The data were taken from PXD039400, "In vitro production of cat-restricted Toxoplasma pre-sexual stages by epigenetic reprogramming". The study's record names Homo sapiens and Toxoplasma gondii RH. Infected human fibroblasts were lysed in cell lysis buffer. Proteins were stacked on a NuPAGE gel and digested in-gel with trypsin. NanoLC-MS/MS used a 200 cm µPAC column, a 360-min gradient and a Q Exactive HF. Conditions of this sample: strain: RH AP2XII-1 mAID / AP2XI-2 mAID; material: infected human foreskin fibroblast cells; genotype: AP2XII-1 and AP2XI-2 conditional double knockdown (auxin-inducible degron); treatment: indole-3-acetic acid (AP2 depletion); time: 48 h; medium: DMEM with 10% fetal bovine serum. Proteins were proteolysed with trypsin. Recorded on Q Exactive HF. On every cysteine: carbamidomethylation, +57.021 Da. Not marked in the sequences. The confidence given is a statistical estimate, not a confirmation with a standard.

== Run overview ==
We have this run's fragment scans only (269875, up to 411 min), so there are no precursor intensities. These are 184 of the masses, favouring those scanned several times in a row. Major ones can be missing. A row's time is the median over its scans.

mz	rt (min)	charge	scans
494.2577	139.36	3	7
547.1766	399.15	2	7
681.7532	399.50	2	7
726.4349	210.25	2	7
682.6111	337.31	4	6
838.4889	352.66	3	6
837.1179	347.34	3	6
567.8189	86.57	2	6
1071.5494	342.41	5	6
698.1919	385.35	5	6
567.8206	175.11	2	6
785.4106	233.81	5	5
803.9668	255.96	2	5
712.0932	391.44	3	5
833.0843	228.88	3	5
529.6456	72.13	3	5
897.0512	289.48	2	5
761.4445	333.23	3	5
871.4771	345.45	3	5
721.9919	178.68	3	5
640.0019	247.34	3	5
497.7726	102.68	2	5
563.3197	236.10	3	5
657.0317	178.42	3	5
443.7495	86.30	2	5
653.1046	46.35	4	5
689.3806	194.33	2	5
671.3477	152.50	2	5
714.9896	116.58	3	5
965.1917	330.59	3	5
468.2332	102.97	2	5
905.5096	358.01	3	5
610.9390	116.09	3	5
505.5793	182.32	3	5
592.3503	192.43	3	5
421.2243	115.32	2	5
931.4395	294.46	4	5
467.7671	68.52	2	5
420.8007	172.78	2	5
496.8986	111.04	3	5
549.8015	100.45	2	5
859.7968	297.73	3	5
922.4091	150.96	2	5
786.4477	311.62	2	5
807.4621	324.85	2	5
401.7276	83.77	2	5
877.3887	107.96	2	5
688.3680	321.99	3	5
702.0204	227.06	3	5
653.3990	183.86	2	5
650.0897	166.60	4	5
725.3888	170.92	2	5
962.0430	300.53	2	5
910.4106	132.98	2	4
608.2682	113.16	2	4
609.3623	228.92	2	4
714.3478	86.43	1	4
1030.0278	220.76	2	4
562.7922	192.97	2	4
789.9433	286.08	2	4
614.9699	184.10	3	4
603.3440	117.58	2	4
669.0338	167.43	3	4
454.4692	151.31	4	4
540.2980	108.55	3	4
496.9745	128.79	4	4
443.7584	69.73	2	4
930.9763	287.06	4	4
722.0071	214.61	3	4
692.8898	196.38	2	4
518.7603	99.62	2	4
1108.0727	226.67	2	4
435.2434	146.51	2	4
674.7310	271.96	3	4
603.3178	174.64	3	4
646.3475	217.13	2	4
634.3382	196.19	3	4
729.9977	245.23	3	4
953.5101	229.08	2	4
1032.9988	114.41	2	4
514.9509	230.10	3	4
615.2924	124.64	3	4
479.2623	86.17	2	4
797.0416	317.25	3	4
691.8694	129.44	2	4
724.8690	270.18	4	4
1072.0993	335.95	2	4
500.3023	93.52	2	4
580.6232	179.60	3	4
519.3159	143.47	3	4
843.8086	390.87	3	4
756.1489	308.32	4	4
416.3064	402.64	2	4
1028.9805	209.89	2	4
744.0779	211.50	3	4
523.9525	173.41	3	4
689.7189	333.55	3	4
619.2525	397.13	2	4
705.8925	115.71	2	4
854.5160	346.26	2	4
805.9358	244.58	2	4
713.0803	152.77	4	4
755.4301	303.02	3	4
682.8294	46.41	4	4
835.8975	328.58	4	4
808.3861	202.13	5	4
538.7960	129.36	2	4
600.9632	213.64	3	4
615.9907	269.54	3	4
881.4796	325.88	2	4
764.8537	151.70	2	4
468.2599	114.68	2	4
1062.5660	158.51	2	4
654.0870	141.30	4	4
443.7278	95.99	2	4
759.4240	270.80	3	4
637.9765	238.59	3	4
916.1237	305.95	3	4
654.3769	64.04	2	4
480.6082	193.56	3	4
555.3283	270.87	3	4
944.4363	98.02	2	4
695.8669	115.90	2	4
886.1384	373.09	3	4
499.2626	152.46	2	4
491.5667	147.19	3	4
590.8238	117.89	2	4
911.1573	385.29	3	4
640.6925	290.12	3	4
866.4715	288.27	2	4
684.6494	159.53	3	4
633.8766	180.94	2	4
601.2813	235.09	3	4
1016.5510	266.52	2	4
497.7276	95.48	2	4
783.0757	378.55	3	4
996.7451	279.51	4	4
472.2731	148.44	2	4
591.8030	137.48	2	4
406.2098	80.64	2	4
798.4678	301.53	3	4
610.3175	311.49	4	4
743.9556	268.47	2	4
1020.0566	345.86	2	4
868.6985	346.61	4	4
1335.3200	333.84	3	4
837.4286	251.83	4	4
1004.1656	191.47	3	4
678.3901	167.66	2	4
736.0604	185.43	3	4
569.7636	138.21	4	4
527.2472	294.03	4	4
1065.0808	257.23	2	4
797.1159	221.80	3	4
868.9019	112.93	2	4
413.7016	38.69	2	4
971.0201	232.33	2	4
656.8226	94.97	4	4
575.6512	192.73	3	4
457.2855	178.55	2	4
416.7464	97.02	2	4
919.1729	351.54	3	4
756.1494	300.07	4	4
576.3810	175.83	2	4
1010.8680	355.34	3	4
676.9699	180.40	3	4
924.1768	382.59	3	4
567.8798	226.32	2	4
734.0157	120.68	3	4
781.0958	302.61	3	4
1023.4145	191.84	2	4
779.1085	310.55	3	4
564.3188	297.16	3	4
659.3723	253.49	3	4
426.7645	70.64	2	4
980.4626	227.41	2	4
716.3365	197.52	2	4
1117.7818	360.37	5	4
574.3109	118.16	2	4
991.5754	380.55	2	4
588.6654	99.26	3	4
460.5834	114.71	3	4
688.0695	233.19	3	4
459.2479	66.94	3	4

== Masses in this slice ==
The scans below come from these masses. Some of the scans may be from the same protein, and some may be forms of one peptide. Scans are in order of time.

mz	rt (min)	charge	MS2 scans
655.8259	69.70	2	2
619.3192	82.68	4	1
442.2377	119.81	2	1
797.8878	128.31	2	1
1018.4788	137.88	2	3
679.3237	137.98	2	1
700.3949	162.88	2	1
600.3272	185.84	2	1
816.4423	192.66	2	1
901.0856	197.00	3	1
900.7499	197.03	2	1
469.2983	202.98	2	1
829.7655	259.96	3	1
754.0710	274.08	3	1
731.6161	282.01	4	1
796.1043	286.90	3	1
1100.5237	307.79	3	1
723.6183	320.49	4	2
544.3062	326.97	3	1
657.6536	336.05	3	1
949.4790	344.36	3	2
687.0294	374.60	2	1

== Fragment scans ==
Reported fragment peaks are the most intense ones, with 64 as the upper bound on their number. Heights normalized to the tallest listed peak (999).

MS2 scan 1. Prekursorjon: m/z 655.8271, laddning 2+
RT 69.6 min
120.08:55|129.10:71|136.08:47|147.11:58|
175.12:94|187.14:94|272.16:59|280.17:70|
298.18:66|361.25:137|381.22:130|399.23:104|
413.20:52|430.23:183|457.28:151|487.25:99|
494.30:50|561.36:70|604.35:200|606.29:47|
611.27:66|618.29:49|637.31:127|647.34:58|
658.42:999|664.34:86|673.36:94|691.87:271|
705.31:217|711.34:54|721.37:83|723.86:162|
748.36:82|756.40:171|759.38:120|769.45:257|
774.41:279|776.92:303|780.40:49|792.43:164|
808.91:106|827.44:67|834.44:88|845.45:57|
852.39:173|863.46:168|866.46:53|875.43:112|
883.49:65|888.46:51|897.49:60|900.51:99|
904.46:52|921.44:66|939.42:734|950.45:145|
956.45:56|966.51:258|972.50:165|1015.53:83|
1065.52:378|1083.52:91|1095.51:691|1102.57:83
Possible peptides:
1. TLGVSFSEAQDR with an M+1 precursor (confidence 0.99)
Interpreted peaks:
120.08:55 immonium F|129.10:71 ?|136.08:47 ?|147.11:58 ?|
175.12:94 y1|187.14:94 a2|272.16:59 b3|280.17:70 ?|
298.18:66 ?|361.25:137 ?|381.22:130 ?|399.23:104 ?|
413.20:52 ?|430.23:183 ?|457.28:151 ?|487.25:99 ?|
494.30:50 ?|561.36:70 ?|604.35:200 ?|606.29:47 ?|
611.27:66 ?|618.29:49 y5|637.31:127 ?|647.34:58 ?|
658.42:999 ?|664.34:86 ?|673.36:94 ?|691.87:271 ?|
705.31:217 y6|711.34:54 ?|721.37:83 ?|723.86:162 ?|
748.36:82 ?|756.40:171 ?|759.38:120 ?|769.45:257 ?|
774.41:279 ?|776.92:303 ?|780.40:49 ?|792.43:164 ?|
808.91:106 ?|827.44:67 ?|834.44:88 ?|845.45:57 ?|
852.39:173 y7|863.46:168 ?|866.46:53 ?|875.43:112 ?|
883.49:65 ?|888.46:51 ?|897.49:60 ?|900.51:99 ?|
904.46:52 ?|921.44:66 ?|939.42:734 y8|950.45:145 ?|
956.45:56 ?|966.51:258 ?|972.50:165 ?|1015.53:83 ?|
1065.52:378 ?|1083.52:91 ?|1095.51:691 y10|1102.57:83 ?

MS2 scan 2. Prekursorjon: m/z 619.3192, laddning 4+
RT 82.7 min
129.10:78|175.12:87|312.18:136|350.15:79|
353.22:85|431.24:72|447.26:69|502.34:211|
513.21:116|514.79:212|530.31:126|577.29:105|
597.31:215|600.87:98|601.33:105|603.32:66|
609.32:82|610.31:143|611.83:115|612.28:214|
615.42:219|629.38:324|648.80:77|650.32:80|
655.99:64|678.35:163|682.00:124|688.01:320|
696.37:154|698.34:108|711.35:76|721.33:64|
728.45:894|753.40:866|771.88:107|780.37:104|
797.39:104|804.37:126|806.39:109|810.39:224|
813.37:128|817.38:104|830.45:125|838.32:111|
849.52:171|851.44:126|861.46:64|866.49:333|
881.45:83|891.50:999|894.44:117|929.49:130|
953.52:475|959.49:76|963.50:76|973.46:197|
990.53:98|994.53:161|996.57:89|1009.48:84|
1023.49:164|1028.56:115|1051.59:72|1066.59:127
Possible peptides:
1. GNLKPNAEGHFEEDSPHILLTR (confidence 0.90)
Interpreted peaks:
129.10:78 ?|175.12:87 y1|312.18:136 ?|350.15:79 ?|
353.22:85 ?|431.24:72 ?|447.26:69 ?|502.34:211 y4|
513.21:116 ?|514.79:212 ?|530.31:126 ?|577.29:105 ?|
597.31:215 ?|600.87:98 ?|601.33:105 ?|603.32:66 ?|
609.32:82 ?|610.31:143 ?|611.83:115 ?|612.28:214 ?|
615.42:219 y5|629.38:324 ?|648.80:77 ?|650.32:80 ?|
655.99:64 ?|678.35:163 b7-NH3|682.00:124 ?|688.01:320 y18(3+)|
696.37:154 ?|698.34:108 ?|711.35:76 ?|721.33:64 ?|
728.45:894 ?|753.40:866 ?|771.88:107 ?|780.37:104 ?|
797.39:104 y13(2+)|804.37:126 b15-H2O(2+)|806.39:109 ?|810.39:224 ?|
813.37:128 b15(2+)|817.38:104 ?|830.45:125 ?|838.32:111 ?|
849.52:171 y7|851.44:126 ?|861.46:64 ?|866.49:333 ?|
881.45:83 b9|891.50:999 ?|894.44:117 ?|929.49:130 ?|
953.52:475 ?|959.49:76 ?|963.50:76 ?|973.46:197 ?|
990.53:98 ?|994.53:161 ?|996.57:89 ?|1009.48:84 ?|
1023.49:164 ?|1028.56:115 ?|1051.59:72 y9|1066.59:127 ?

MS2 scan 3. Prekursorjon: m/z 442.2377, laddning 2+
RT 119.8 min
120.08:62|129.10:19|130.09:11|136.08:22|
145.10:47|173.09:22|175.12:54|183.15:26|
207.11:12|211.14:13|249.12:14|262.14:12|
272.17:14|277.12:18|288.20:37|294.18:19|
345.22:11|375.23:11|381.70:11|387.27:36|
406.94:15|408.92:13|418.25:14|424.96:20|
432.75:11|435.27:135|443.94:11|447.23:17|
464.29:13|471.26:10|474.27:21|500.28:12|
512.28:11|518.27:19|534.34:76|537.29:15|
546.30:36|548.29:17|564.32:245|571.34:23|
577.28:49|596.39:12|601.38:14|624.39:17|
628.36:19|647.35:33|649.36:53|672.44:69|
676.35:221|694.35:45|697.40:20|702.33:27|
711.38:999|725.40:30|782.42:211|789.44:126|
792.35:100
Possible peptides:
1. TAFEFLR (confidence 0.99)
Interpreted peaks:
120.08:62 immonium F|129.10:19 ?|130.09:11 ?|136.08:22 ?|
145.10:47 a2|173.09:22 b2|175.12:54 y1|183.15:26 ?|
207.11:12 ?|211.14:13 ?|249.12:14 int(FE-CO)|262.14:12 ?|
272.17:14 ?|277.12:18 int(FE)|288.20:37 y2|294.18:19 ?|
345.22:11 ?|375.23:11 ?|381.70:11 ?|387.27:36 ?|
406.94:15 ?|408.92:13 ?|418.25:14 y3-NH3|424.96:20 ?|
432.75:11 ?|435.27:135 y3|443.94:11 ?|447.23:17 ?|
464.29:13 ?|471.26:10 ?|474.27:21 ?|500.28:12 ?|
512.28:11 ?|518.27:19 ?|534.34:76 ?|537.29:15 ?|
546.30:36 y4-H2O|548.29:17 ?|564.32:245 y4|571.34:23 ?|
577.28:49 ?|596.39:12 ?|601.38:14 ?|624.39:17 ?|
628.36:19 ?|647.35:33 ?|649.36:53 ?|672.44:69 ?|
676.35:221 ?|694.35:45 y5-NH3|697.40:20 ?|702.33:27 ?|
711.38:999 y5|725.40:30 ?|782.42:211 y6|789.44:126 ?|
792.35:100 ?

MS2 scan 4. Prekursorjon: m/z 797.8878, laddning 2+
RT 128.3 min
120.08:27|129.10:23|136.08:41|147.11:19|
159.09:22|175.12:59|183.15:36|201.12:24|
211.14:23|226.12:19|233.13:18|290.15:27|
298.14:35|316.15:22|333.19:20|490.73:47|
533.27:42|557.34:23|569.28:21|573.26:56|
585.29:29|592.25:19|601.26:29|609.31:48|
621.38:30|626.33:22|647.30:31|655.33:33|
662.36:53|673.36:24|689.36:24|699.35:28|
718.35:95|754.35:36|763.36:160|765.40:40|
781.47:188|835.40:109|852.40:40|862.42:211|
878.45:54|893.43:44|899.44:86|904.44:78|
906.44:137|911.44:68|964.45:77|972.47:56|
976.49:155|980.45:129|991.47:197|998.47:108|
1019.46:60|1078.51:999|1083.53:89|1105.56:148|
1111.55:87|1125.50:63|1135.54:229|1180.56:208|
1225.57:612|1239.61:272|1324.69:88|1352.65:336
Possible peptides:
1. ASPLFSEVTEAETGR with an M+1 precursor (confidence 0.90)
Interpreted peaks:
120.08:27 immonium F|129.10:23 ?|136.08:41 ?|147.11:19 ?|
159.09:22 ?|175.12:59 y1|183.15:36 ?|201.12:24 ?|
211.14:23 ?|226.12:19 ?|233.13:18 ?|290.15:27 ?|
298.14:35 int(SEV-H2O)|316.15:22 int(SEV)|333.19:20 y3|490.73:47 ?|
533.27:42 y5|557.34:23 ?|569.28:21 ?|573.26:56 ?|
585.29:29 ?|592.25:19 ?|601.26:29 ?|609.31:48 ?|
621.38:30 ?|626.33:22 ?|647.30:31 ?|655.33:33 ?|
662.36:53 ?|673.36:24 ?|689.36:24 ?|699.35:28 ?|
718.35:95 y13(2+)|754.35:36 ?|763.36:160 y7|765.40:40 ?|
781.47:188 ?|835.40:109 ?|852.40:40 ?|862.42:211 y8|
878.45:54 ?|893.43:44 ?|899.44:86 ?|904.44:78 ?|
906.44:137 ?|911.44:68 ?|964.45:77 ?|972.47:56 ?|
976.49:155 ?|980.45:129 ?|991.47:197 y9|998.47:108 ?|
1019.46:60 ?|1078.51:999 y10|1083.53:89 ?|1105.56:148 ?|
1111.55:87 ?|1125.50:63 ?|1135.54:229 ?|1180.56:208 ?|
1225.57:612 y11|1239.61:272 ?|1324.69:88 ?|1352.65:336 ?

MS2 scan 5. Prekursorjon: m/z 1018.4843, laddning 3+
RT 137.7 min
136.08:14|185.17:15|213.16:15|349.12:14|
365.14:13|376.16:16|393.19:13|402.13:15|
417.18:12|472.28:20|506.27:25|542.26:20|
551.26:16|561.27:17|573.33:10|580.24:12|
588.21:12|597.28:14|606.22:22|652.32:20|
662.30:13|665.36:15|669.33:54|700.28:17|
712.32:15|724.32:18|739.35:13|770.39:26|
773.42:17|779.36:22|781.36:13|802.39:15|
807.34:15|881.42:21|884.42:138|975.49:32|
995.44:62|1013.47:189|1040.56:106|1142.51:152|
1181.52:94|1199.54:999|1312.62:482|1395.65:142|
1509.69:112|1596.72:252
Possible peptides:
1. FGFYEVFKVLYSNM(ox)LGEENTYLW(diox)R (confidence 0.40)
Interpreted peaks:
136.08:14 immonium Y|185.17:15 int(VL-CO)|213.16:15 int(VL)|349.12:14 int(SNM(ox))|
365.14:13 int(YSN)|376.16:16 y2-NH3|393.19:13 y2|402.13:15 ?|
417.18:12 ?|472.28:20 ?|506.27:25 y3|542.26:20 ?|
551.26:16 ?|561.27:17 ?|573.33:10 ?|580.24:12 ?|
588.21:12 ?|597.28:14 ?|606.22:22 ?|652.32:20 ?|
662.30:13 ?|665.36:15 ?|669.33:54 y4|700.28:17 ?|
712.32:15 ?|724.32:18 ?|739.35:13 ?|770.39:26 y5|
773.42:17 ?|779.36:22 ?|781.36:13 ?|802.39:15 ?|
807.34:15 ?|881.42:21 ?|884.42:138 y6|975.49:32 ?|
995.44:62 ?|1013.47:189 y7|1040.56:106 ?|1142.51:152 y8|
1181.52:94 y9-H2O|1199.54:999 y9|1312.62:482 y10|1395.65:142 y11-CH4SO|
1509.69:112 y12-CH4SO|1596.72:252 y13-CH4SO

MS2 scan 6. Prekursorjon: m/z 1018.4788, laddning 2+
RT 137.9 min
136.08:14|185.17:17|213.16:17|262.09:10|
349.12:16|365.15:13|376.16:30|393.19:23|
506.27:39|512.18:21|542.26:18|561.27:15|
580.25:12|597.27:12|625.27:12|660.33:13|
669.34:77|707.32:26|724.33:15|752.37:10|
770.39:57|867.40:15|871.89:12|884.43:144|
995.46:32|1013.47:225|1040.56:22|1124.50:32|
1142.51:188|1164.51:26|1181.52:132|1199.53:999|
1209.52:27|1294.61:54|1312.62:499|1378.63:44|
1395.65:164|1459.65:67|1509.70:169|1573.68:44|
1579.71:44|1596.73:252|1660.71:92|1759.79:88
Possible peptides:
1. VLYSNM(ox)LGEENTYLW(diox)R (confidence 0.90)
Interpreted peaks:
136.08:14 immonium Y|185.17:17 a2|213.16:17 b2|262.09:10 int(NM(ox))|
349.12:16 int(SNM(ox))|365.15:13 int(YSN)|376.16:30 y2-NH3|393.19:23 y2|
506.27:39 y3|512.18:21 int(YSNM(ox))|542.26:18 ?|561.27:15 ?|
580.25:12 ?|597.27:12 ?|625.27:12 ?|660.33:13 b6-CH4SO|
669.34:77 y4|707.32:26 ?|724.33:15 b6|752.37:10 y5-H2O|
770.39:57 y5|867.40:15 y6-NH3|871.89:12 ?|884.43:144 y6|
995.46:32 y7-H2O|1013.47:225 y7|1040.56:22 ?|1124.50:32 y8-H2O|
1142.51:188 y8|1164.51:26 ?|1181.52:132 y9-H2O|1199.53:999 y9|
1209.52:27 ?|1294.61:54 y10-H2O|1312.62:499 y10|1378.63:44 ?|
1395.65:164 y11-CH4SO|1459.65:67 y11|1509.70:169 y12-CH4SO|1573.68:44 ?|
1579.71:44 ?|1596.73:252 y13-CH4SO|1660.71:92 y13|1759.79:88 y14-CH4SO

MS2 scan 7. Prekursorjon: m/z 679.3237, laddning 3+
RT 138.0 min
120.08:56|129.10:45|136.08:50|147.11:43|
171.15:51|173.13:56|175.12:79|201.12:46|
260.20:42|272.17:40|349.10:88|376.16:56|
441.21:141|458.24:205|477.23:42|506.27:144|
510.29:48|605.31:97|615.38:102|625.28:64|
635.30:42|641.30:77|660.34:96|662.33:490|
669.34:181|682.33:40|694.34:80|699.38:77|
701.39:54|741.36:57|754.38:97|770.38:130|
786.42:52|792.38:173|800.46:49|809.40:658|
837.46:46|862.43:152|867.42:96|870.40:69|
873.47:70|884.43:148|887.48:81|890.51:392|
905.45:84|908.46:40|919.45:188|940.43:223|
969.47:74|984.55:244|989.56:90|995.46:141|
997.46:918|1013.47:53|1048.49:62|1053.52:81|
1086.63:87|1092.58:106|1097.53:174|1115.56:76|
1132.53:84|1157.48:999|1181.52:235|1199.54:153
Possible peptides:
1. VLYSNM(ox)LGEENTYLW(diox)R (confidence 0.40)
Interpreted peaks:
120.08:56 ?|129.10:45 ?|136.08:50 immonium Y|147.11:43 ?|
171.15:51 ?|173.13:56 ?|175.12:79 y1|201.12:46 ?|
260.20:42 ?|272.17:40 ?|349.10:88 ?|376.16:56 y2-NH3|
441.21:141 ?|458.24:205 ?|477.23:42 ?|506.27:144 y3|
510.29:48 ?|605.31:97 ?|615.38:102 ?|625.28:64 ?|
635.30:42 ?|641.30:77 ?|660.34:96 b6-CH4SO|662.33:490 ?|
669.34:181 y4|682.33:40 ?|694.34:80 ?|699.38:77 ?|
701.39:54 ?|741.36:57 ?|754.38:97 ?|770.38:130 y5|
786.42:52 ?|792.38:173 ?|800.46:49 ?|809.40:658 ?|
837.46:46 ?|862.43:152 ?|867.42:96 ?|870.40:69 ?|
873.47:70 ?|884.43:148 y6|887.48:81 ?|890.51:392 ?|
905.45:84 ?|908.46:40 ?|919.45:188 ?|940.43:223 ?|
969.47:74 ?|984.55:244 ?|989.56:90 ?|995.46:141 y7-H2O|
997.46:918 ?|1013.47:53 y7|1048.49:62 ?|1053.52:81 ?|
1086.63:87 ?|1092.58:106 ?|1097.53:174 ?|1115.56:76 ?|
1132.53:84 ?|1157.48:999 ?|1181.52:235 y9-H2O|1199.54:153 y9

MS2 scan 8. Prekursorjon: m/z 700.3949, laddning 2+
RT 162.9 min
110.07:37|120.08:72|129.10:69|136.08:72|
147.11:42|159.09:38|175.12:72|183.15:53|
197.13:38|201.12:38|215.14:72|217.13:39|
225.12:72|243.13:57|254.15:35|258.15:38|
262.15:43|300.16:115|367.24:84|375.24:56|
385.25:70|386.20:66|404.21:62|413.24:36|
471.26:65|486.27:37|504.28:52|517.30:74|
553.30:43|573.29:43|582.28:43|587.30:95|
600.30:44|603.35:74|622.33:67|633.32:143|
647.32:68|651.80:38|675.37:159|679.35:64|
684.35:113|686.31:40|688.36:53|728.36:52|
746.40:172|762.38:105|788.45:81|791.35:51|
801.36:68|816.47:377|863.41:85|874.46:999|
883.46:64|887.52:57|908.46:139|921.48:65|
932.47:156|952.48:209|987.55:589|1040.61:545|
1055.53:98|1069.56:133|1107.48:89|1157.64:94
Possible peptides:
1. ELGLLGAASAIEQK (confidence 0.99)
Interpreted peaks:
110.07:37 ?|120.08:72 ?|129.10:69 y1-H2O|136.08:72 ?|
147.11:42 y1|159.09:38 ?|175.12:72 ?|183.15:53 ?|
197.13:38 ?|201.12:38 ?|215.14:72 a2|217.13:39 ?|
225.12:72 b2-H2O|243.13:57 b2|254.15:35 ?|258.15:38 y2-NH3|
262.15:43 ?|300.16:115 b3|367.24:84 ?|375.24:56 ?|
385.25:70 a4|386.20:66 y3-H2O|404.21:62 y3|413.24:36 b4|
471.26:65 ?|486.27:37 ?|504.28:52 ?|517.30:74 y4|
553.30:43 ?|573.29:43 ?|582.28:43 ?|587.30:95 ?|
600.30:44 ?|603.35:74 ?|622.33:67 ?|633.32:143 ?|
647.32:68 ?|651.80:38 ?|675.37:159 y6|679.35:64 ?|
684.35:113 ?|686.31:40 ?|688.36:53 ?|728.36:52 ?|
746.40:172 y7|762.38:105 ?|788.45:81 ?|791.35:51 ?|
801.36:68 ?|816.47:377 ?|863.41:85 ?|874.46:999 y9|
883.46:64 ?|887.52:57 ?|908.46:139 ?|921.48:65 ?|
932.47:156 ?|952.48:209 ?|987.55:589 y10|1040.61:545 ?|
1055.53:98 ?|1069.56:133 ?|1107.48:89 ?|1157.64:94 ?

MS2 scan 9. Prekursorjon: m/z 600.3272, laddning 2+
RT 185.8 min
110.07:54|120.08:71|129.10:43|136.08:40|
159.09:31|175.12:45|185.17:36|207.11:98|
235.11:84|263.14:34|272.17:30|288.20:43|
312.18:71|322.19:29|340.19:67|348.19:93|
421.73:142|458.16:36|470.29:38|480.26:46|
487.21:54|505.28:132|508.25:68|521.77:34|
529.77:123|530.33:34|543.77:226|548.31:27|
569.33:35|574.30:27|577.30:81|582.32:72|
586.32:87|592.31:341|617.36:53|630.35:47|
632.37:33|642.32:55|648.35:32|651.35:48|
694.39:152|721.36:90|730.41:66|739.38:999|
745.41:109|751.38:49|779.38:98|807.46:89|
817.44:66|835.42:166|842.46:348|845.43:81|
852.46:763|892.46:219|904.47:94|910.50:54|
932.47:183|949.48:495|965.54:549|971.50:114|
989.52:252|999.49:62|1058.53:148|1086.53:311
Possible peptides:
1. SFLLFSGVSSR (confidence 0.99)
Interpreted peaks:
110.07:54 ?|120.08:71 immonium F|129.10:43 ?|136.08:40 ?|
159.09:31 ?|175.12:45 y1|185.17:36 ?|207.11:98 a2|
235.11:84 b2|263.14:34 ?|272.17:30 ?|288.20:43 ?|
312.18:71 ?|322.19:29 ?|340.19:67 ?|348.19:93 b3|
421.73:142 ?|458.16:36 ?|470.29:38 ?|480.26:46 ?|
487.21:54 ?|505.28:132 y5|508.25:68 ?|521.77:34 ?|
529.77:123 ?|530.33:34 ?|543.77:226 ?|548.31:27 ?|
569.33:35 ?|574.30:27 y6-H2O|577.30:81 ?|582.32:72 ?|
586.32:87 ?|592.31:341 y6|617.36:53 ?|630.35:47 ?|
632.37:33 ?|642.32:55 ?|648.35:32 ?|651.35:48 ?|
694.39:152 ?|721.36:90 y7-H2O|730.41:66 ?|739.38:999 y7|
745.41:109 ?|751.38:49 ?|779.38:98 ?|807.46:89 ?|
817.44:66 ?|835.42:166 ?|842.46:348 ?|845.43:81 ?|
852.46:763 y8|892.46:219 ?|904.47:94 ?|910.50:54 ?|
932.47:183 ?|949.48:495 ?|965.54:549 y9|971.50:114 ?|
989.52:252 ?|999.49:62 ?|1058.53:148 ?|1086.53:311 ?

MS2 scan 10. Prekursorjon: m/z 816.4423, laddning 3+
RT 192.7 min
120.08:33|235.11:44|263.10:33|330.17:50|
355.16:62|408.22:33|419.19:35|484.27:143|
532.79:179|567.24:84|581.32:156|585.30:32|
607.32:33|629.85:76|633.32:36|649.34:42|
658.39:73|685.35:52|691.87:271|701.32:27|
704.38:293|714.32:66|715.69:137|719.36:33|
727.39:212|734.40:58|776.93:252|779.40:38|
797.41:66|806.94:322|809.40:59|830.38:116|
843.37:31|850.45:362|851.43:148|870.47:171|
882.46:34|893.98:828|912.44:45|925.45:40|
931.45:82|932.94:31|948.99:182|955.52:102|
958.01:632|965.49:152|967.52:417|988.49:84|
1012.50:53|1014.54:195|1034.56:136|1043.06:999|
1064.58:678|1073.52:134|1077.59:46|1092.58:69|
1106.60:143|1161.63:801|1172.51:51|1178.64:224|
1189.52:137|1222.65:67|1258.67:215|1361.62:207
Possible peptides:
1. DFVGLQSFVAPSSRPVSELPASR with an M+1 precursor (confidence 0.90)
Interpreted peaks:
120.08:33 immonium F|235.11:44 a2|263.10:33 b2|330.17:50 int(SEL)|
355.16:62 ?|408.22:33 ?|419.19:35 b4|484.27:143 ?|
532.79:179 ?|567.24:84 ?|581.32:156 ?|585.30:32 ?|
607.32:33 ?|629.85:76 ?|633.32:36 ?|649.34:42 ?|
658.39:73 ?|685.35:52 ?|691.87:271 y13(2+)|701.32:27 ?|
704.38:293 ?|714.32:66 ?|715.69:137 ?|719.36:33 ?|
727.39:212 y14(2+)|734.40:58 ?|776.93:252 y15(2+)|779.40:38 ?|
797.41:66 ?|806.94:322 ?|809.40:59 ?|830.38:116 ?|
843.37:31 ?|850.45:362 y16(2+)|851.43:148 ?|870.47:171 ?|
882.46:34 ?|893.98:828 y17(2+)|912.44:45 ?|925.45:40 ?|
931.45:82 ?|932.94:31 ?|948.99:182 y18-H2O(2+)|955.52:102 y9|
958.01:632 y18(2+)|965.49:152 ?|967.52:417 ?|988.49:84 ?|
1012.50:53 ?|1014.54:195 y19(2+)|1034.56:136 y20-NH3(2+)|1043.06:999 y20(2+)|
1064.58:678 ?|1073.52:134 ?|1077.59:46 ?|1092.58:69 y21(2+)|
1106.60:143 ?|1161.63:801 ?|1172.51:51 ?|1178.64:224 ?|
1189.52:137 ?|1222.65:67 ?|1258.67:215 ?|1361.62:207 ?

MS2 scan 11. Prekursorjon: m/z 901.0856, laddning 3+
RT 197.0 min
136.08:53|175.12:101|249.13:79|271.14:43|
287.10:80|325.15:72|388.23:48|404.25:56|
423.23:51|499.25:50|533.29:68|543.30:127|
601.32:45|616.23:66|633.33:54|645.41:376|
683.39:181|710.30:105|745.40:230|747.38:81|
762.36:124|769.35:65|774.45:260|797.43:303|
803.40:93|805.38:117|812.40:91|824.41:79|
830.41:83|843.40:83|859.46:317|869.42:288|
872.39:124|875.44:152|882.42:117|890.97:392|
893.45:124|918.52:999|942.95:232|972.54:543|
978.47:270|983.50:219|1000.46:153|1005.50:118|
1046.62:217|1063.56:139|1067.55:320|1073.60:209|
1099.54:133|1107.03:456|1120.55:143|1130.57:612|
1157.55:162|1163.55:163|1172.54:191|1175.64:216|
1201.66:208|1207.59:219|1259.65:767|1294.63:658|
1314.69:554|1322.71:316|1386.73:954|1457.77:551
Possible peptides:
1. DGNAEGAEAFDSFENNKEEPLFLR with an M+2 precursor (confidence 0.90)
Interpreted peaks:
136.08:53 ?|175.12:101 y1|249.13:79 ?|271.14:43 ?|
287.10:80 b3|325.15:72 ?|388.23:48 ?|404.25:56 ?|
423.23:51 ?|499.25:50 ?|533.29:68 ?|543.30:127 ?|
601.32:45 ?|616.23:66 ?|633.33:54 ?|645.41:376 y5|
683.39:181 ?|710.30:105 ?|745.40:230 ?|747.38:81 ?|
762.36:124 ?|769.35:65 ?|774.45:260 y6|797.43:303 ?|
803.40:93 y13-NH3(2+)|805.38:117 ?|812.40:91 ?|824.41:79 ?|
830.41:83 ?|843.40:83 ?|859.46:317 ?|869.42:288 y14(2+)|
872.39:124 ?|875.44:152 ?|882.42:117 ?|890.97:392 ?|
893.45:124 ?|918.52:999 ?|942.95:232 y15(2+)|972.54:543 ?|
978.47:270 y16(2+)|983.50:219 ?|1000.46:153 ?|1005.50:118 ?|
1046.62:217 ?|1063.56:139 ?|1067.55:320 ?|1073.60:209 ?|
1099.54:133 ?|1107.03:456 y19(2+)|1120.55:143 ?|1130.57:612 ?|
1157.55:162 ?|1163.55:163 ?|1172.54:191 ?|1175.64:216 ?|
1201.66:208 ?|1207.59:219 ?|1259.65:767 ?|1294.63:658 ?|
1314.69:554 ?|1322.71:316 ?|1386.73:954 ?|1457.77:551 ?

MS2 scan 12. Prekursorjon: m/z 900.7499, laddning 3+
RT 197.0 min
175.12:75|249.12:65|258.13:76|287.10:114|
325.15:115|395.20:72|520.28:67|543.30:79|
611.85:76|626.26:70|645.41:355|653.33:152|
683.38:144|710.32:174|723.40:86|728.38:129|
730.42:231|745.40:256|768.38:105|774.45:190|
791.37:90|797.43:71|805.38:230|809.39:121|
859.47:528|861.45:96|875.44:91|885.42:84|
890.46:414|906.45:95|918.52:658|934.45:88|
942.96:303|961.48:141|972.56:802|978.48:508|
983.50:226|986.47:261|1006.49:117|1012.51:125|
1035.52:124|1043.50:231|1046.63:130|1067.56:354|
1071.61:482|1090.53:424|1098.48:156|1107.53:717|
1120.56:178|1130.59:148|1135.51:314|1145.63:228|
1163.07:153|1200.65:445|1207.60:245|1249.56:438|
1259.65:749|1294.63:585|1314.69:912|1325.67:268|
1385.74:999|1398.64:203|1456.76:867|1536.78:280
Possible peptides:
1. DGNAEGAEAFDSFENNKEEPLFLR with an M+1 precursor (confidence 0.85)
Interpreted peaks:
175.12:75 y1|249.12:65 ?|258.13:76 ?|287.10:114 b3|
325.15:115 ?|395.20:72 ?|520.28:67 ?|543.30:79 ?|
611.85:76 ?|626.26:70 ?|645.41:355 y5|653.33:152 ?|
683.38:144 ?|710.32:174 ?|723.40:86 ?|728.38:129 ?|
730.42:231 ?|745.40:256 ?|768.38:105 ?|774.45:190 y6|
791.37:90 ?|797.43:71 ?|805.38:230 ?|809.39:121 ?|
859.47:528 ?|861.45:96 ?|875.44:91 ?|885.42:84 ?|
890.46:414 ?|906.45:95 ?|918.52:658 ?|934.45:88 y15-NH3(2+)|
942.96:303 y15(2+)|961.48:141 ?|972.56:802 ?|978.48:508 y16(2+)|
983.50:226 ?|986.47:261 ?|1006.49:117 ?|1012.51:125 ?|
1035.52:124 ?|1043.50:231 ?|1046.63:130 ?|1067.56:354 ?|
1071.61:482 ?|1090.53:424 ?|1098.48:156 ?|1107.53:717 ?|
1120.56:178 ?|1130.59:148 ?|1135.51:314 ?|1145.63:228 y9|
1163.07:153 ?|1200.65:445 ?|1207.60:245 ?|1249.56:438 ?|
1259.65:749 ?|1294.63:585 ?|1314.69:912 ?|1325.67:268 ?|
1385.74:999 ?|1398.64:203 ?|1456.76:867 ?|1536.78:280 ?

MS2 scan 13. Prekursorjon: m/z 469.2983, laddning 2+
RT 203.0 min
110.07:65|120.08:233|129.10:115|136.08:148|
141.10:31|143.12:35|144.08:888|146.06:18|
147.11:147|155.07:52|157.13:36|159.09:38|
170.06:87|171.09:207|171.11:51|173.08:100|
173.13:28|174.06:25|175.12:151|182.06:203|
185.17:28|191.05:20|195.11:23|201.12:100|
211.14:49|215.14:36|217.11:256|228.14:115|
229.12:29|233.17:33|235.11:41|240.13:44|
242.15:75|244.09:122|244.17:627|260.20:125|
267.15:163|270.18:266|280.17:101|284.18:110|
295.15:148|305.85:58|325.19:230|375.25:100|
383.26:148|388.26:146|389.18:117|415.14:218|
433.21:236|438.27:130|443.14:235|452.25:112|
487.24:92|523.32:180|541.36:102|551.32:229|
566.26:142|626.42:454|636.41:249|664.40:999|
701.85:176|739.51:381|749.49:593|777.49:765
Possible peptides: no peptide assigned

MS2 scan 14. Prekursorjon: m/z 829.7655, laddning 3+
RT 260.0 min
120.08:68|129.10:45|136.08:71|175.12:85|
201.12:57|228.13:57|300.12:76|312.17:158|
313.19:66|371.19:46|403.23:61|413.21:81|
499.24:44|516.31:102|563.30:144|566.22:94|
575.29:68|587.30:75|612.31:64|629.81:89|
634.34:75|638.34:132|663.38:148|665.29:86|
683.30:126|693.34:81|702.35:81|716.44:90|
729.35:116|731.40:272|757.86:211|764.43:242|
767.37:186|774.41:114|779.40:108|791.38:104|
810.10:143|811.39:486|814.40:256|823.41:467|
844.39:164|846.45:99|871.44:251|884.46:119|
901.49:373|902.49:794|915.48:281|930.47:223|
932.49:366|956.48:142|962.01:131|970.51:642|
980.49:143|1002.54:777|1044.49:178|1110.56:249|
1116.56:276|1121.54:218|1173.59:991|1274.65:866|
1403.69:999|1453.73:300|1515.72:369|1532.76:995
Possible peptides:
1. LSETVQALLEETGNTHTFLLDR (confidence 0.99)
Interpreted peaks:
120.08:68 immonium F|129.10:45 ?|136.08:71 ?|175.12:85 y1|
201.12:57 b2|228.13:57 int(VQ)|300.12:76 ?|312.17:158 ?|
313.19:66 int(QAL)|371.19:46 ?|403.23:61 y3|413.21:81 b4-H2O|
499.24:44 ?|516.31:102 y4|563.30:144 ?|566.22:94 ?|
575.29:68 ?|587.30:75 y10(2+)|612.31:64 ?|629.81:89 ?|
634.34:75 ?|638.34:132 ?|663.38:148 y5|665.29:86 ?|
683.30:126 ?|693.34:81 y12-H2O(2+)|702.35:81 y12(2+)|716.44:90 ?|
729.35:116 ?|731.40:272 ?|757.86:211 y13-H2O(2+)|764.43:242 y6|
767.37:186 ?|774.41:114 ?|779.40:108 ?|791.38:104 ?|
810.10:143 ?|811.39:486 ?|814.40:256 y14-H2O(2+)|823.41:467 y14(2+)|
844.39:164 ?|846.45:99 ?|871.44:251 y15-NH3(2+)|884.46:119 y7-NH3|
901.49:373 y7|902.49:794 ?|915.48:281 y16(2+)|930.47:223 ?|
932.49:366 ?|956.48:142 ?|962.01:131 ?|970.51:642 y17-H2O(2+)|
980.49:143 ?|1002.54:777 y8|1044.49:178 ?|1110.56:249 ?|
1116.56:276 y9|1121.54:218 ?|1173.59:991 y10|1274.65:866 y11|
1403.69:999 y12|1453.73:300 ?|1515.72:369 y13-NH3|1532.76:995 y13

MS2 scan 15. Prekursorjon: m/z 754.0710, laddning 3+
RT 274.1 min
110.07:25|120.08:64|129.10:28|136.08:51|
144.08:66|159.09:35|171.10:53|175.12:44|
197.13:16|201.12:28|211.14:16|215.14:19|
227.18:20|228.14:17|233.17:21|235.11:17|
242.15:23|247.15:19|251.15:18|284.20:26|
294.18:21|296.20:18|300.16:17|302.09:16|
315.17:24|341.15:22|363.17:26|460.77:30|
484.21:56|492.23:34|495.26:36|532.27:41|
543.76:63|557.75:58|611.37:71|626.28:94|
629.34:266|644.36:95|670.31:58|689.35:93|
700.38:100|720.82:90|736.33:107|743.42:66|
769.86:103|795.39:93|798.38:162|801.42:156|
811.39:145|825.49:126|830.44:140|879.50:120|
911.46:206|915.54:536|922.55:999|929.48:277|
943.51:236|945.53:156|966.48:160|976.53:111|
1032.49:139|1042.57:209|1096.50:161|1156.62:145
Possible peptides:
1. QAYLPYLQQLLQTAPSQAAR (confidence 0.90)
Interpreted peaks:
110.07:25 ?|120.08:64 ?|129.10:28 ?|136.08:51 immonium Y|
144.08:66 ?|159.09:35 ?|171.10:53 ?|175.12:44 y1|
197.13:16 ?|201.12:28 ?|211.14:16 ?|215.14:19 ?|
227.18:20 ?|228.14:17 ?|233.17:21 ?|235.11:17 ?|
242.15:23 ?|247.15:19 ?|251.15:18 ?|284.20:26 ?|
294.18:21 ?|296.20:18 ?|300.16:17 ?|302.09:16 ?|
315.17:24 y6(2+)|341.15:22 ?|363.17:26 b3|460.77:30 ?|
484.21:56 ?|492.23:34 ?|495.26:36 ?|532.27:41 y5|
543.76:63 ?|557.75:58 ?|611.37:71 ?|626.28:94 ?|
629.34:266 y6|644.36:95 ?|670.31:58 ?|689.35:93 ?|
700.38:100 y7|720.82:90 ?|736.33:107 ?|743.42:66 ?|
769.86:103 ?|795.39:93 ?|798.38:162 ?|801.42:156 y8|
811.39:145 ?|825.49:126 ?|830.44:140 ?|879.50:120 ?|
911.46:206 y9-H2O|915.54:536 ?|922.55:999 ?|929.48:277 y9|
943.51:236 ?|945.53:156 ?|966.48:160 ?|976.53:111 ?|
1032.49:139 ?|1042.57:209 y10|1096.50:161 ?|1156.62:145 ?

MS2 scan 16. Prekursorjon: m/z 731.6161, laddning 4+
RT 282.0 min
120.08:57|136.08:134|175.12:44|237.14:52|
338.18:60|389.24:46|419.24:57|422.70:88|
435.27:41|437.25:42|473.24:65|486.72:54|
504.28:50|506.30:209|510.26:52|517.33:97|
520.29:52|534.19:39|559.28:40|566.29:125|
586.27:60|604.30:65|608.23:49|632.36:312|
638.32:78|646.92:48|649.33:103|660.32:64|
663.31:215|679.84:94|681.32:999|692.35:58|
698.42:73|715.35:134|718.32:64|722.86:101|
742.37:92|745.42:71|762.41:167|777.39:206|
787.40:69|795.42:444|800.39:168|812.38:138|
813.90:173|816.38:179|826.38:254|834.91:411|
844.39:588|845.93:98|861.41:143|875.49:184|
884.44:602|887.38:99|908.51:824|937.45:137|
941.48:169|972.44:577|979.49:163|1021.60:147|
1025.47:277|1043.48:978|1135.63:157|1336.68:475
Possible peptides:
1. VHTVEDYQAIVDAEW(diox)NILYDKLEK (confidence 0.85)
Interpreted peaks:
120.08:57 ?|136.08:134 immonium Y|175.12:44 ?|237.14:52 b2|
338.18:60 b3|389.24:46 y3|419.24:57 b4-H2O|422.70:88 b7(2+)|
435.27:41 ?|437.25:42 b4|473.24:65 ?|486.72:54 b8(2+)|
504.28:50 int(NILY)|506.30:209 ?|510.26:52 ?|517.33:97 y4|
520.29:52 ?|534.19:39 ?|559.28:40 ?|566.29:125 b5|
586.27:60 ?|604.30:65 ?|608.23:49 ?|632.36:312 y5|
638.32:78 ?|646.92:48 ?|649.33:103 ?|660.32:64 ?|
663.31:215 b6-H2O|679.84:94 ?|681.32:999 b6|692.35:58 ?|
698.42:73 ?|715.35:134 ?|718.32:64 ?|722.86:101 ?|
742.37:92 ?|745.42:71 ?|762.41:167 ?|777.39:206 y12(2+)|
787.40:69 ?|795.42:444 y6|800.39:168 ?|812.38:138 ?|
813.90:173 ?|816.38:179 a7|826.38:254 b7-H2O|834.91:411 y13(2+)|
844.39:588 b7|845.93:98 ?|861.41:143 ?|875.49:184 ?|
884.44:602 y14(2+)|887.38:99 ?|908.51:824 y7|937.45:137 ?|
941.48:169 ?|972.44:577 b8|979.49:163 ?|1021.60:147 y8|
1025.47:277 b9-H2O|1043.48:978 b9|1135.63:157 y9|1336.68:475 y10-NH3

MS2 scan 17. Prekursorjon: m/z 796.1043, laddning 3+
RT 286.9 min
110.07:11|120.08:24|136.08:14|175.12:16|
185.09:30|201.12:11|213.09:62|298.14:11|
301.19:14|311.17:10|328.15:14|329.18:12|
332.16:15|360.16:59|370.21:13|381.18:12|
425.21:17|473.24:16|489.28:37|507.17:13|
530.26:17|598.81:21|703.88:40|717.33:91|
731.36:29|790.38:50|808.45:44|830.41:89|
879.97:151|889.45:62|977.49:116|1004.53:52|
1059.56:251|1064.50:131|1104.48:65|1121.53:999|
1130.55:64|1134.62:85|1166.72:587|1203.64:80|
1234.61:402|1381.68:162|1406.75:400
Possible peptides:
1. APETVLQQLPLHGLVWDVTNR (confidence 0.90)
Interpreted peaks:
110.07:11 immonium H|120.08:24 ?|136.08:14 ?|175.12:16 y1|
185.09:30 ?|201.12:11 ?|213.09:62 ?|298.14:11 b3|
301.19:14 ?|311.17:10 ?|328.15:14 int(PET)|329.18:12 ?|
332.16:15 ?|360.16:59 ?|370.21:13 int(LQQ)|381.18:12 b4-H2O|
425.21:17 ?|473.24:16 ?|489.28:37 y4|507.17:13 ?|
530.26:17 ?|598.81:21 y10(2+)|703.88:40 y12(2+)|717.33:91 ?|
731.36:29 ?|790.38:50 y6|808.45:44 ?|830.41:89 ?|
879.97:151 y15-NH3(2+)|889.45:62 y7|977.49:116 ?|1004.53:52 ?|
1059.56:251 y9|1064.50:131 ?|1104.48:65 ?|1121.53:999 ?|
1130.55:64 ?|1134.62:85 ?|1166.72:587 ?|1203.64:80 ?|
1234.61:402 ?|1381.68:162 ?|1406.75:400 y12

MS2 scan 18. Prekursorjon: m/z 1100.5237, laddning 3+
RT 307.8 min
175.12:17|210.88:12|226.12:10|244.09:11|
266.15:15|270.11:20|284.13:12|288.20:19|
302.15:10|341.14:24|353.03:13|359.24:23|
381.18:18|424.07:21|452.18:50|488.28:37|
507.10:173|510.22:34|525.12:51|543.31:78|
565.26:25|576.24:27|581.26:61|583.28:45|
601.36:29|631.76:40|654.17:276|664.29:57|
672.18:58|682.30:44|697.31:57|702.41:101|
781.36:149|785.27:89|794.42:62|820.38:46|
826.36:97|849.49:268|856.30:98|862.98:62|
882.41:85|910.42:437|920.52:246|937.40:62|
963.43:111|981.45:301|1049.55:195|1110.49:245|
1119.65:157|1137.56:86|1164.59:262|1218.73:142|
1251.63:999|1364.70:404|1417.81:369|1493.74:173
Possible peptides:
1. AEPPADEATVEPGDALENELSDEAFTLEALR (confidence 0.99)
Interpreted peaks:
175.12:17 y1|210.88:12 ?|226.12:10 ?|244.09:11 int(EN)|
266.15:15 int(PPA)|270.11:20 int(PGD)|284.13:12 ?|288.20:19 y2|
302.15:10 ?|341.14:24 int(PGDA)|353.03:13 ?|359.24:23 y3|
381.18:18 ?|424.07:21 ?|452.18:50 ?|488.28:37 y4|
507.10:173 ?|510.22:34 ?|525.12:51 ?|543.31:78 ?|
565.26:25 ?|576.24:27 ?|581.26:61 b6|583.28:45 ?|
601.36:29 y5|631.76:40 ?|654.17:276 ?|664.29:57 ?|
672.18:58 ?|682.30:44 ?|697.31:57 ?|702.41:101 y6|
781.36:149 ?|785.27:89 ?|794.42:62 ?|820.38:46 ?|
826.36:97 ?|849.49:268 y7|856.30:98 ?|862.98:62 ?|
882.41:85 ?|910.42:437 ?|920.52:246 y8|937.40:62 ?|
963.43:111 b10-H2O|981.45:301 b10|1049.55:195 y9|1110.49:245 b11|
1119.65:157 ?|1137.56:86 ?|1164.59:262 y10|1218.73:142 ?|
1251.63:999 y11|1364.70:404 y12|1417.81:369 ?|1493.74:173 y13

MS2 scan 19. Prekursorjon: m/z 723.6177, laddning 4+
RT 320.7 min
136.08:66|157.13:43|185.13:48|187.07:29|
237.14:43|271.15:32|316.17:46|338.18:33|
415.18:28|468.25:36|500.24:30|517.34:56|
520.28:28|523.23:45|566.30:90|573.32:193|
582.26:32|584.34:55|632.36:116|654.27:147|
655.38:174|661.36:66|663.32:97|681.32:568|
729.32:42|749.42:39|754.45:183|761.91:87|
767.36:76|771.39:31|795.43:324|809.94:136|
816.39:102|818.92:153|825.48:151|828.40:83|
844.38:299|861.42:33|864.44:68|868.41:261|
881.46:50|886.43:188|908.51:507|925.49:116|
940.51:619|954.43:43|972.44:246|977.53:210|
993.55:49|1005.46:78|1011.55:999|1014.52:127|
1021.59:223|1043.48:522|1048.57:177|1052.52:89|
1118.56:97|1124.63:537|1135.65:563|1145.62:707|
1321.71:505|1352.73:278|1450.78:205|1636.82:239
Relative to scan 16, this peptide measures about 31.99 Da lighter. Recurring here: scan 16's b8, b9, y4, y5, y6, y7, y8 and y9. Shifted by that mass, divided by the ion's charge: scan 16's y13(2+) to 818.92.
Possible peptides:
1. VHTVEDYQAIVDAEWNILYDKLEK (confidence 0.99)
Interpreted peaks:
136.08:66 immonium Y|157.13:43 int(AI-CO)|185.13:48 int(AI)|187.07:29 int(DA)|
237.14:43 b2|271.15:32 ?|316.17:46 ?|338.18:33 b3|
415.18:28 int(VDAE)|468.25:36 ?|500.24:30 ?|517.34:56 y4|
520.28:28 int(LYDK)|523.23:45 ?|566.30:90 b5|573.32:193 ?|
582.26:32 ?|584.34:55 ?|632.36:116 y5|654.27:147 ?|
655.38:174 ?|661.36:66 y10(2+)|663.32:97 b6-H2O|681.32:568 b6|
729.32:42 ?|749.42:39 ?|754.45:183 ?|761.91:87 ?|
767.36:76 ?|771.39:31 ?|795.43:324 y6|809.94:136 ?|
816.39:102 a7|818.92:153 y13(2+)|825.48:151 ?|828.40:83 ?|
844.38:299 b7|861.42:33 ?|864.44:68 ?|868.41:261 ?|
881.46:50 ?|886.43:188 ?|908.51:507 y7|925.49:116 ?|
940.51:619 ?|954.43:43 b8-H2O|972.44:246 b8|977.53:210 ?|
993.55:49 ?|1005.46:78 ?|1011.55:999 ?|1014.52:127 ?|
1021.59:223 y8|1043.48:522 b9|1048.57:177 ?|1052.52:89 ?|
1118.56:97 ?|1124.63:537 ?|1135.65:563 y9|1145.62:707 ?|
1321.71:505 y10|1352.73:278 ?|1450.78:205 y11|1636.82:239 y13

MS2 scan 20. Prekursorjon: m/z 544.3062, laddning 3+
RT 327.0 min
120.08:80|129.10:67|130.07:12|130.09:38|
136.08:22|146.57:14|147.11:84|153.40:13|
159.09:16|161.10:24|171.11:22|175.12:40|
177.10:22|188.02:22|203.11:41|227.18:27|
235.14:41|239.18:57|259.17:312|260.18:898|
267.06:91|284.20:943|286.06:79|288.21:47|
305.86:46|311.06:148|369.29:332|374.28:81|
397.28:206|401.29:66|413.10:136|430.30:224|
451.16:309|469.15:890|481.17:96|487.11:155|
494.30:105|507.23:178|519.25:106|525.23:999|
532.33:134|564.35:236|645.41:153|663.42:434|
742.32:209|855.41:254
Possible peptides:
1. AM(ox)SHALDILVYLLR (confidence 0.99)
Interpreted peaks:
120.08:80 ?|129.10:67 ?|130.07:12 ?|130.09:38 ?|
136.08:22 immonium Y|146.57:14 ?|147.11:84 ?|153.40:13 ?|
159.09:16 ?|161.10:24 ?|171.11:22 ?|175.12:40 y1|
177.10:22 ?|188.02:22 ?|203.11:41 ?|227.18:27 ?|
235.14:41 ?|239.18:57 ?|259.17:312 ?|260.18:898 ?|
267.06:91 ?|284.20:943 ?|286.06:79 ?|288.21:47 y2|
305.86:46 ?|311.06:148 ?|369.29:332 ?|374.28:81 ?|
397.28:206 ?|401.29:66 y3|413.10:136 ?|430.30:224 ?|
451.16:309 ?|469.15:890 ?|481.17:96 ?|487.11:155 ?|
494.30:105 y8-NH3(2+)|507.23:178 ?|519.25:106 ?|525.23:999 ?|
532.33:134 ?|564.35:236 y4|645.41:153 ?|663.42:434 y5|
742.32:209 b7|855.41:254 b8

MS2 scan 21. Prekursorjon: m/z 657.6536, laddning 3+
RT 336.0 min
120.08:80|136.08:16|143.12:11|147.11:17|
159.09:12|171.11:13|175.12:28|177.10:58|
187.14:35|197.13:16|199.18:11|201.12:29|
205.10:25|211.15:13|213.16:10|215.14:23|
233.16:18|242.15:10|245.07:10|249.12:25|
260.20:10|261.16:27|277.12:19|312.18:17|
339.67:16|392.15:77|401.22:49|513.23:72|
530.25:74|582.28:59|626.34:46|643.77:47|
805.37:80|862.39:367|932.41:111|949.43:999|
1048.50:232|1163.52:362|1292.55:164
Possible peptides:
1. GFLTIFEDVSGFGAW(diox)HR (confidence 0.90)
Interpreted peaks:
120.08:80 immonium F|136.08:16 ?|143.12:11 ?|147.11:17 ?|
159.09:12 immonium W|171.11:13 ?|175.12:28 y1|177.10:58 a2|
187.14:35 int(LT-CO)|197.13:16 int(LT-H2O)|199.18:11 ?|201.12:29 ?|
205.10:25 b2|211.15:13 ?|213.16:10 ?|215.14:23 int(LT)|
233.16:18 int(FL-CO)|242.15:10 ?|245.07:10 ?|249.12:25 int(FE-CO)|
260.20:10 ?|261.16:27 int(FL)|277.12:19 int(FE)|312.18:17 y2|
339.67:16 ?|392.15:77 int(FED)|401.22:49 b4-H2O|513.23:72 y3-NH3|
530.25:74 y3|582.28:59 ?|626.34:46 ?|643.77:47 ?|
805.37:80 y6|862.39:367 y7|932.41:111 ?|949.43:999 y8|
1048.50:232 y9|1163.52:362 y10|1292.55:164 ?

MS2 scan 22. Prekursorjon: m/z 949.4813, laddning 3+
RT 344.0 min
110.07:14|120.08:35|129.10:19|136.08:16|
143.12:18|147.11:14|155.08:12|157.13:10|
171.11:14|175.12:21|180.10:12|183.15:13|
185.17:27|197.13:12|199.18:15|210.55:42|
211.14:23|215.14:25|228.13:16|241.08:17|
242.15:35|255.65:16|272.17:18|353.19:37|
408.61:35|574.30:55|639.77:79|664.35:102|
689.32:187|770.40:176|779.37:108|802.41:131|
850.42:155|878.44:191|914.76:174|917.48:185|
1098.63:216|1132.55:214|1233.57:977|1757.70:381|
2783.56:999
Possible peptides:
1. KQDIGDILQQIM(ox)TITDQSLDEAQAR (confidence 0.90)
Interpreted peaks:
110.07:14 ?|120.08:35 b2-H2O(2+)|129.10:19 ?|136.08:16 ?|
143.12:18 ?|147.11:14 ?|155.08:12 ?|157.13:10 ?|
171.11:14 ?|175.12:21 y1|180.10:12 ?|183.15:13 ?|
185.17:27 ?|197.13:12 ?|199.18:15 ?|210.55:42 ?|
211.14:23 ?|215.14:25 ?|228.13:16 ?|241.08:17 ?|
242.15:35 ?|255.65:16 ?|272.17:18 ?|353.19:37 ?|
408.61:35 ?|574.30:55 y5|639.77:79 ?|664.35:102 ?|
689.32:187 y6|770.40:176 b7|779.37:108 ?|802.41:131 y7|
850.42:155 ?|878.44:191 ?|914.76:174 ?|917.48:185 ?|
1098.63:216 ?|1132.55:214 ?|1233.57:977 y11|1757.70:381 ?|
2783.56:999 ?

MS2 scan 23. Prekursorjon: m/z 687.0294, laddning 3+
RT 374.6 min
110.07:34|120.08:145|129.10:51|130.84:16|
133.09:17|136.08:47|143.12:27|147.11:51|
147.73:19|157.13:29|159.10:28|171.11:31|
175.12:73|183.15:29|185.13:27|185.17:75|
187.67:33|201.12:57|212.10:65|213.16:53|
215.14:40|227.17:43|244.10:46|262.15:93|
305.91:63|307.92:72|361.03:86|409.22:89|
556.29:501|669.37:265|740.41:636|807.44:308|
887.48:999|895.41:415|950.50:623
Possible peptides:
1. GGPAVASFPSTSLFALFFSR (confidence 0.90)
Interpreted peaks:
110.07:34 ?|120.08:145 immonium F|129.10:51 ?|130.84:16 ?|
133.09:17 ?|136.08:47 ?|143.12:27 int(AV-CO)|147.11:51 ?|
147.73:19 ?|157.13:29 int(AL-CO)|159.10:28 ?|171.11:31 int(AV)|
175.12:73 y1|183.15:29 ?|185.13:27 int(AL)|185.17:75 ?|
187.67:33 ?|201.12:57 int(SL)|212.10:65 b3|213.16:53 ?|
215.14:40 ?|227.17:43 ?|244.10:46 ?|262.15:93 y2|
305.91:63 ?|307.92:72 ?|361.03:86 ?|409.22:89 y3|
556.29:501 y4|669.37:265 y5|740.41:636 y6|807.44:308 ?|
887.48:999 y7|895.41:415 ?|950.50:623 ?

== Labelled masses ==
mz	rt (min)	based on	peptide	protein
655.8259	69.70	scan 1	TLGVSFSEAQDR with an M+1 precursor	E3 ubiquitin-protein ligase listerin (A0A7J6KAY0)
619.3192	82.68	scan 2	GNLKPNAEGHFEEDSPHILLTR	E3 ubiquitin-protein ligase listerin (A0A7J6KAY0)
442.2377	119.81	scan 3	TAFEFLR	E3 ubiquitin-protein ligase listerin (A0A7J6KAY0)
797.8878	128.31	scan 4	ASPLFSEVTEAETGR with an M+1 precursor	E3 ubiquitin-protein ligase listerin (A0A7J6KAY0)
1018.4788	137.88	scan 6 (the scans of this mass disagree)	VLYSNM(ox)LGEENTYLW(diox)R	SLC25A3 (or a close relative)
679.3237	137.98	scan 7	VLYSNM(ox)LGEENTYLW(diox)R (only a guess)	SLC25A3 (or a close relative), if the peptide is right
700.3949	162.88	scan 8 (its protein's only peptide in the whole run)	ELGLLGAASAIEQK	Uncharacterized protein (V4Z8H6) (rests on one peptide)
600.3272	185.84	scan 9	SFLLFSGVSSR	E3 ubiquitin-protein ligase listerin (A0A7J6KAY0)
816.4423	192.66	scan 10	DFVGLQSFVAPSSRPVSELPASR with an M+1 precursor	E3 ubiquitin-protein ligase listerin (A0A7J6KAY0)
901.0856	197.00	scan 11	DGNAEGAEAFDSFENNKEEPLFLR with an M+2 precursor	E3 ubiquitin-protein ligase listerin (A0A7J6KAY0)
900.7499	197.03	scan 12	DGNAEGAEAFDSFENNKEEPLFLR with an M+1 precursor	E3 ubiquitin-protein ligase listerin (A0A7J6KAY0)
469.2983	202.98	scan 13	unknown	-
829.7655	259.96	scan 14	LSETVQALLEETGNTHTFLLDR	E3 ubiquitin-protein ligase listerin (A0A7J6KAY0)
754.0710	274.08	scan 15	QAYLPYLQQLLQTAPSQAAR	E3 ubiquitin-protein ligase listerin (A0A7J6KAY0)
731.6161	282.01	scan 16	VHTVEDYQAIVDAEW(diox)NILYDKLEK	CCT7
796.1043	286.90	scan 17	APETVLQQLPLHGLVWDVTNR	E3 ubiquitin-protein ligase listerin (A0A7J6KAY0)
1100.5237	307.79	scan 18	AEPPADEATVEPGDALENELSDEAFTLEALR	E3 ubiquitin-protein ligase listerin (A0A7J6KAY0)
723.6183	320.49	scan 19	VHTVEDYQAIVDAEWNILYDKLEK	CCT7
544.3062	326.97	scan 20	AM(ox)SHALDILVYLLR	E3 ubiquitin-protein ligase listerin (A0A7J6KAY0)
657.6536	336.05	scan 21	GFLTIFEDVSGFGAW(diox)HR	ANLN
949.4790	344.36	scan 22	KQDIGDILQQIM(ox)TITDQSLDEAQAR	PBX1
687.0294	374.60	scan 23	GGPAVASFPSTSLFALFFSR	E3 ubiquitin-protein ligase listerin (A0A7J6KAY0)

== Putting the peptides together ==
- Scans 1, 2, 3, 4, 9, 10, 11, 12, 14, 15, 17, 18, 20 and 23: 13 peptides of E3 ubiquitin-protein ligase listerin (TGRH88_012600, A0A7J6KAY0, Toxoplasma gondii). These scans cover residues 1912-1935, 1978-1991, 2102-2123, 2246-2265, 2323-2333, 2384-2390, 2483-2504, 2730-2760, 2832-2846, 2850-2861, 3420-3439, 3523-3545 and 3638-3658 of its 3868 residues.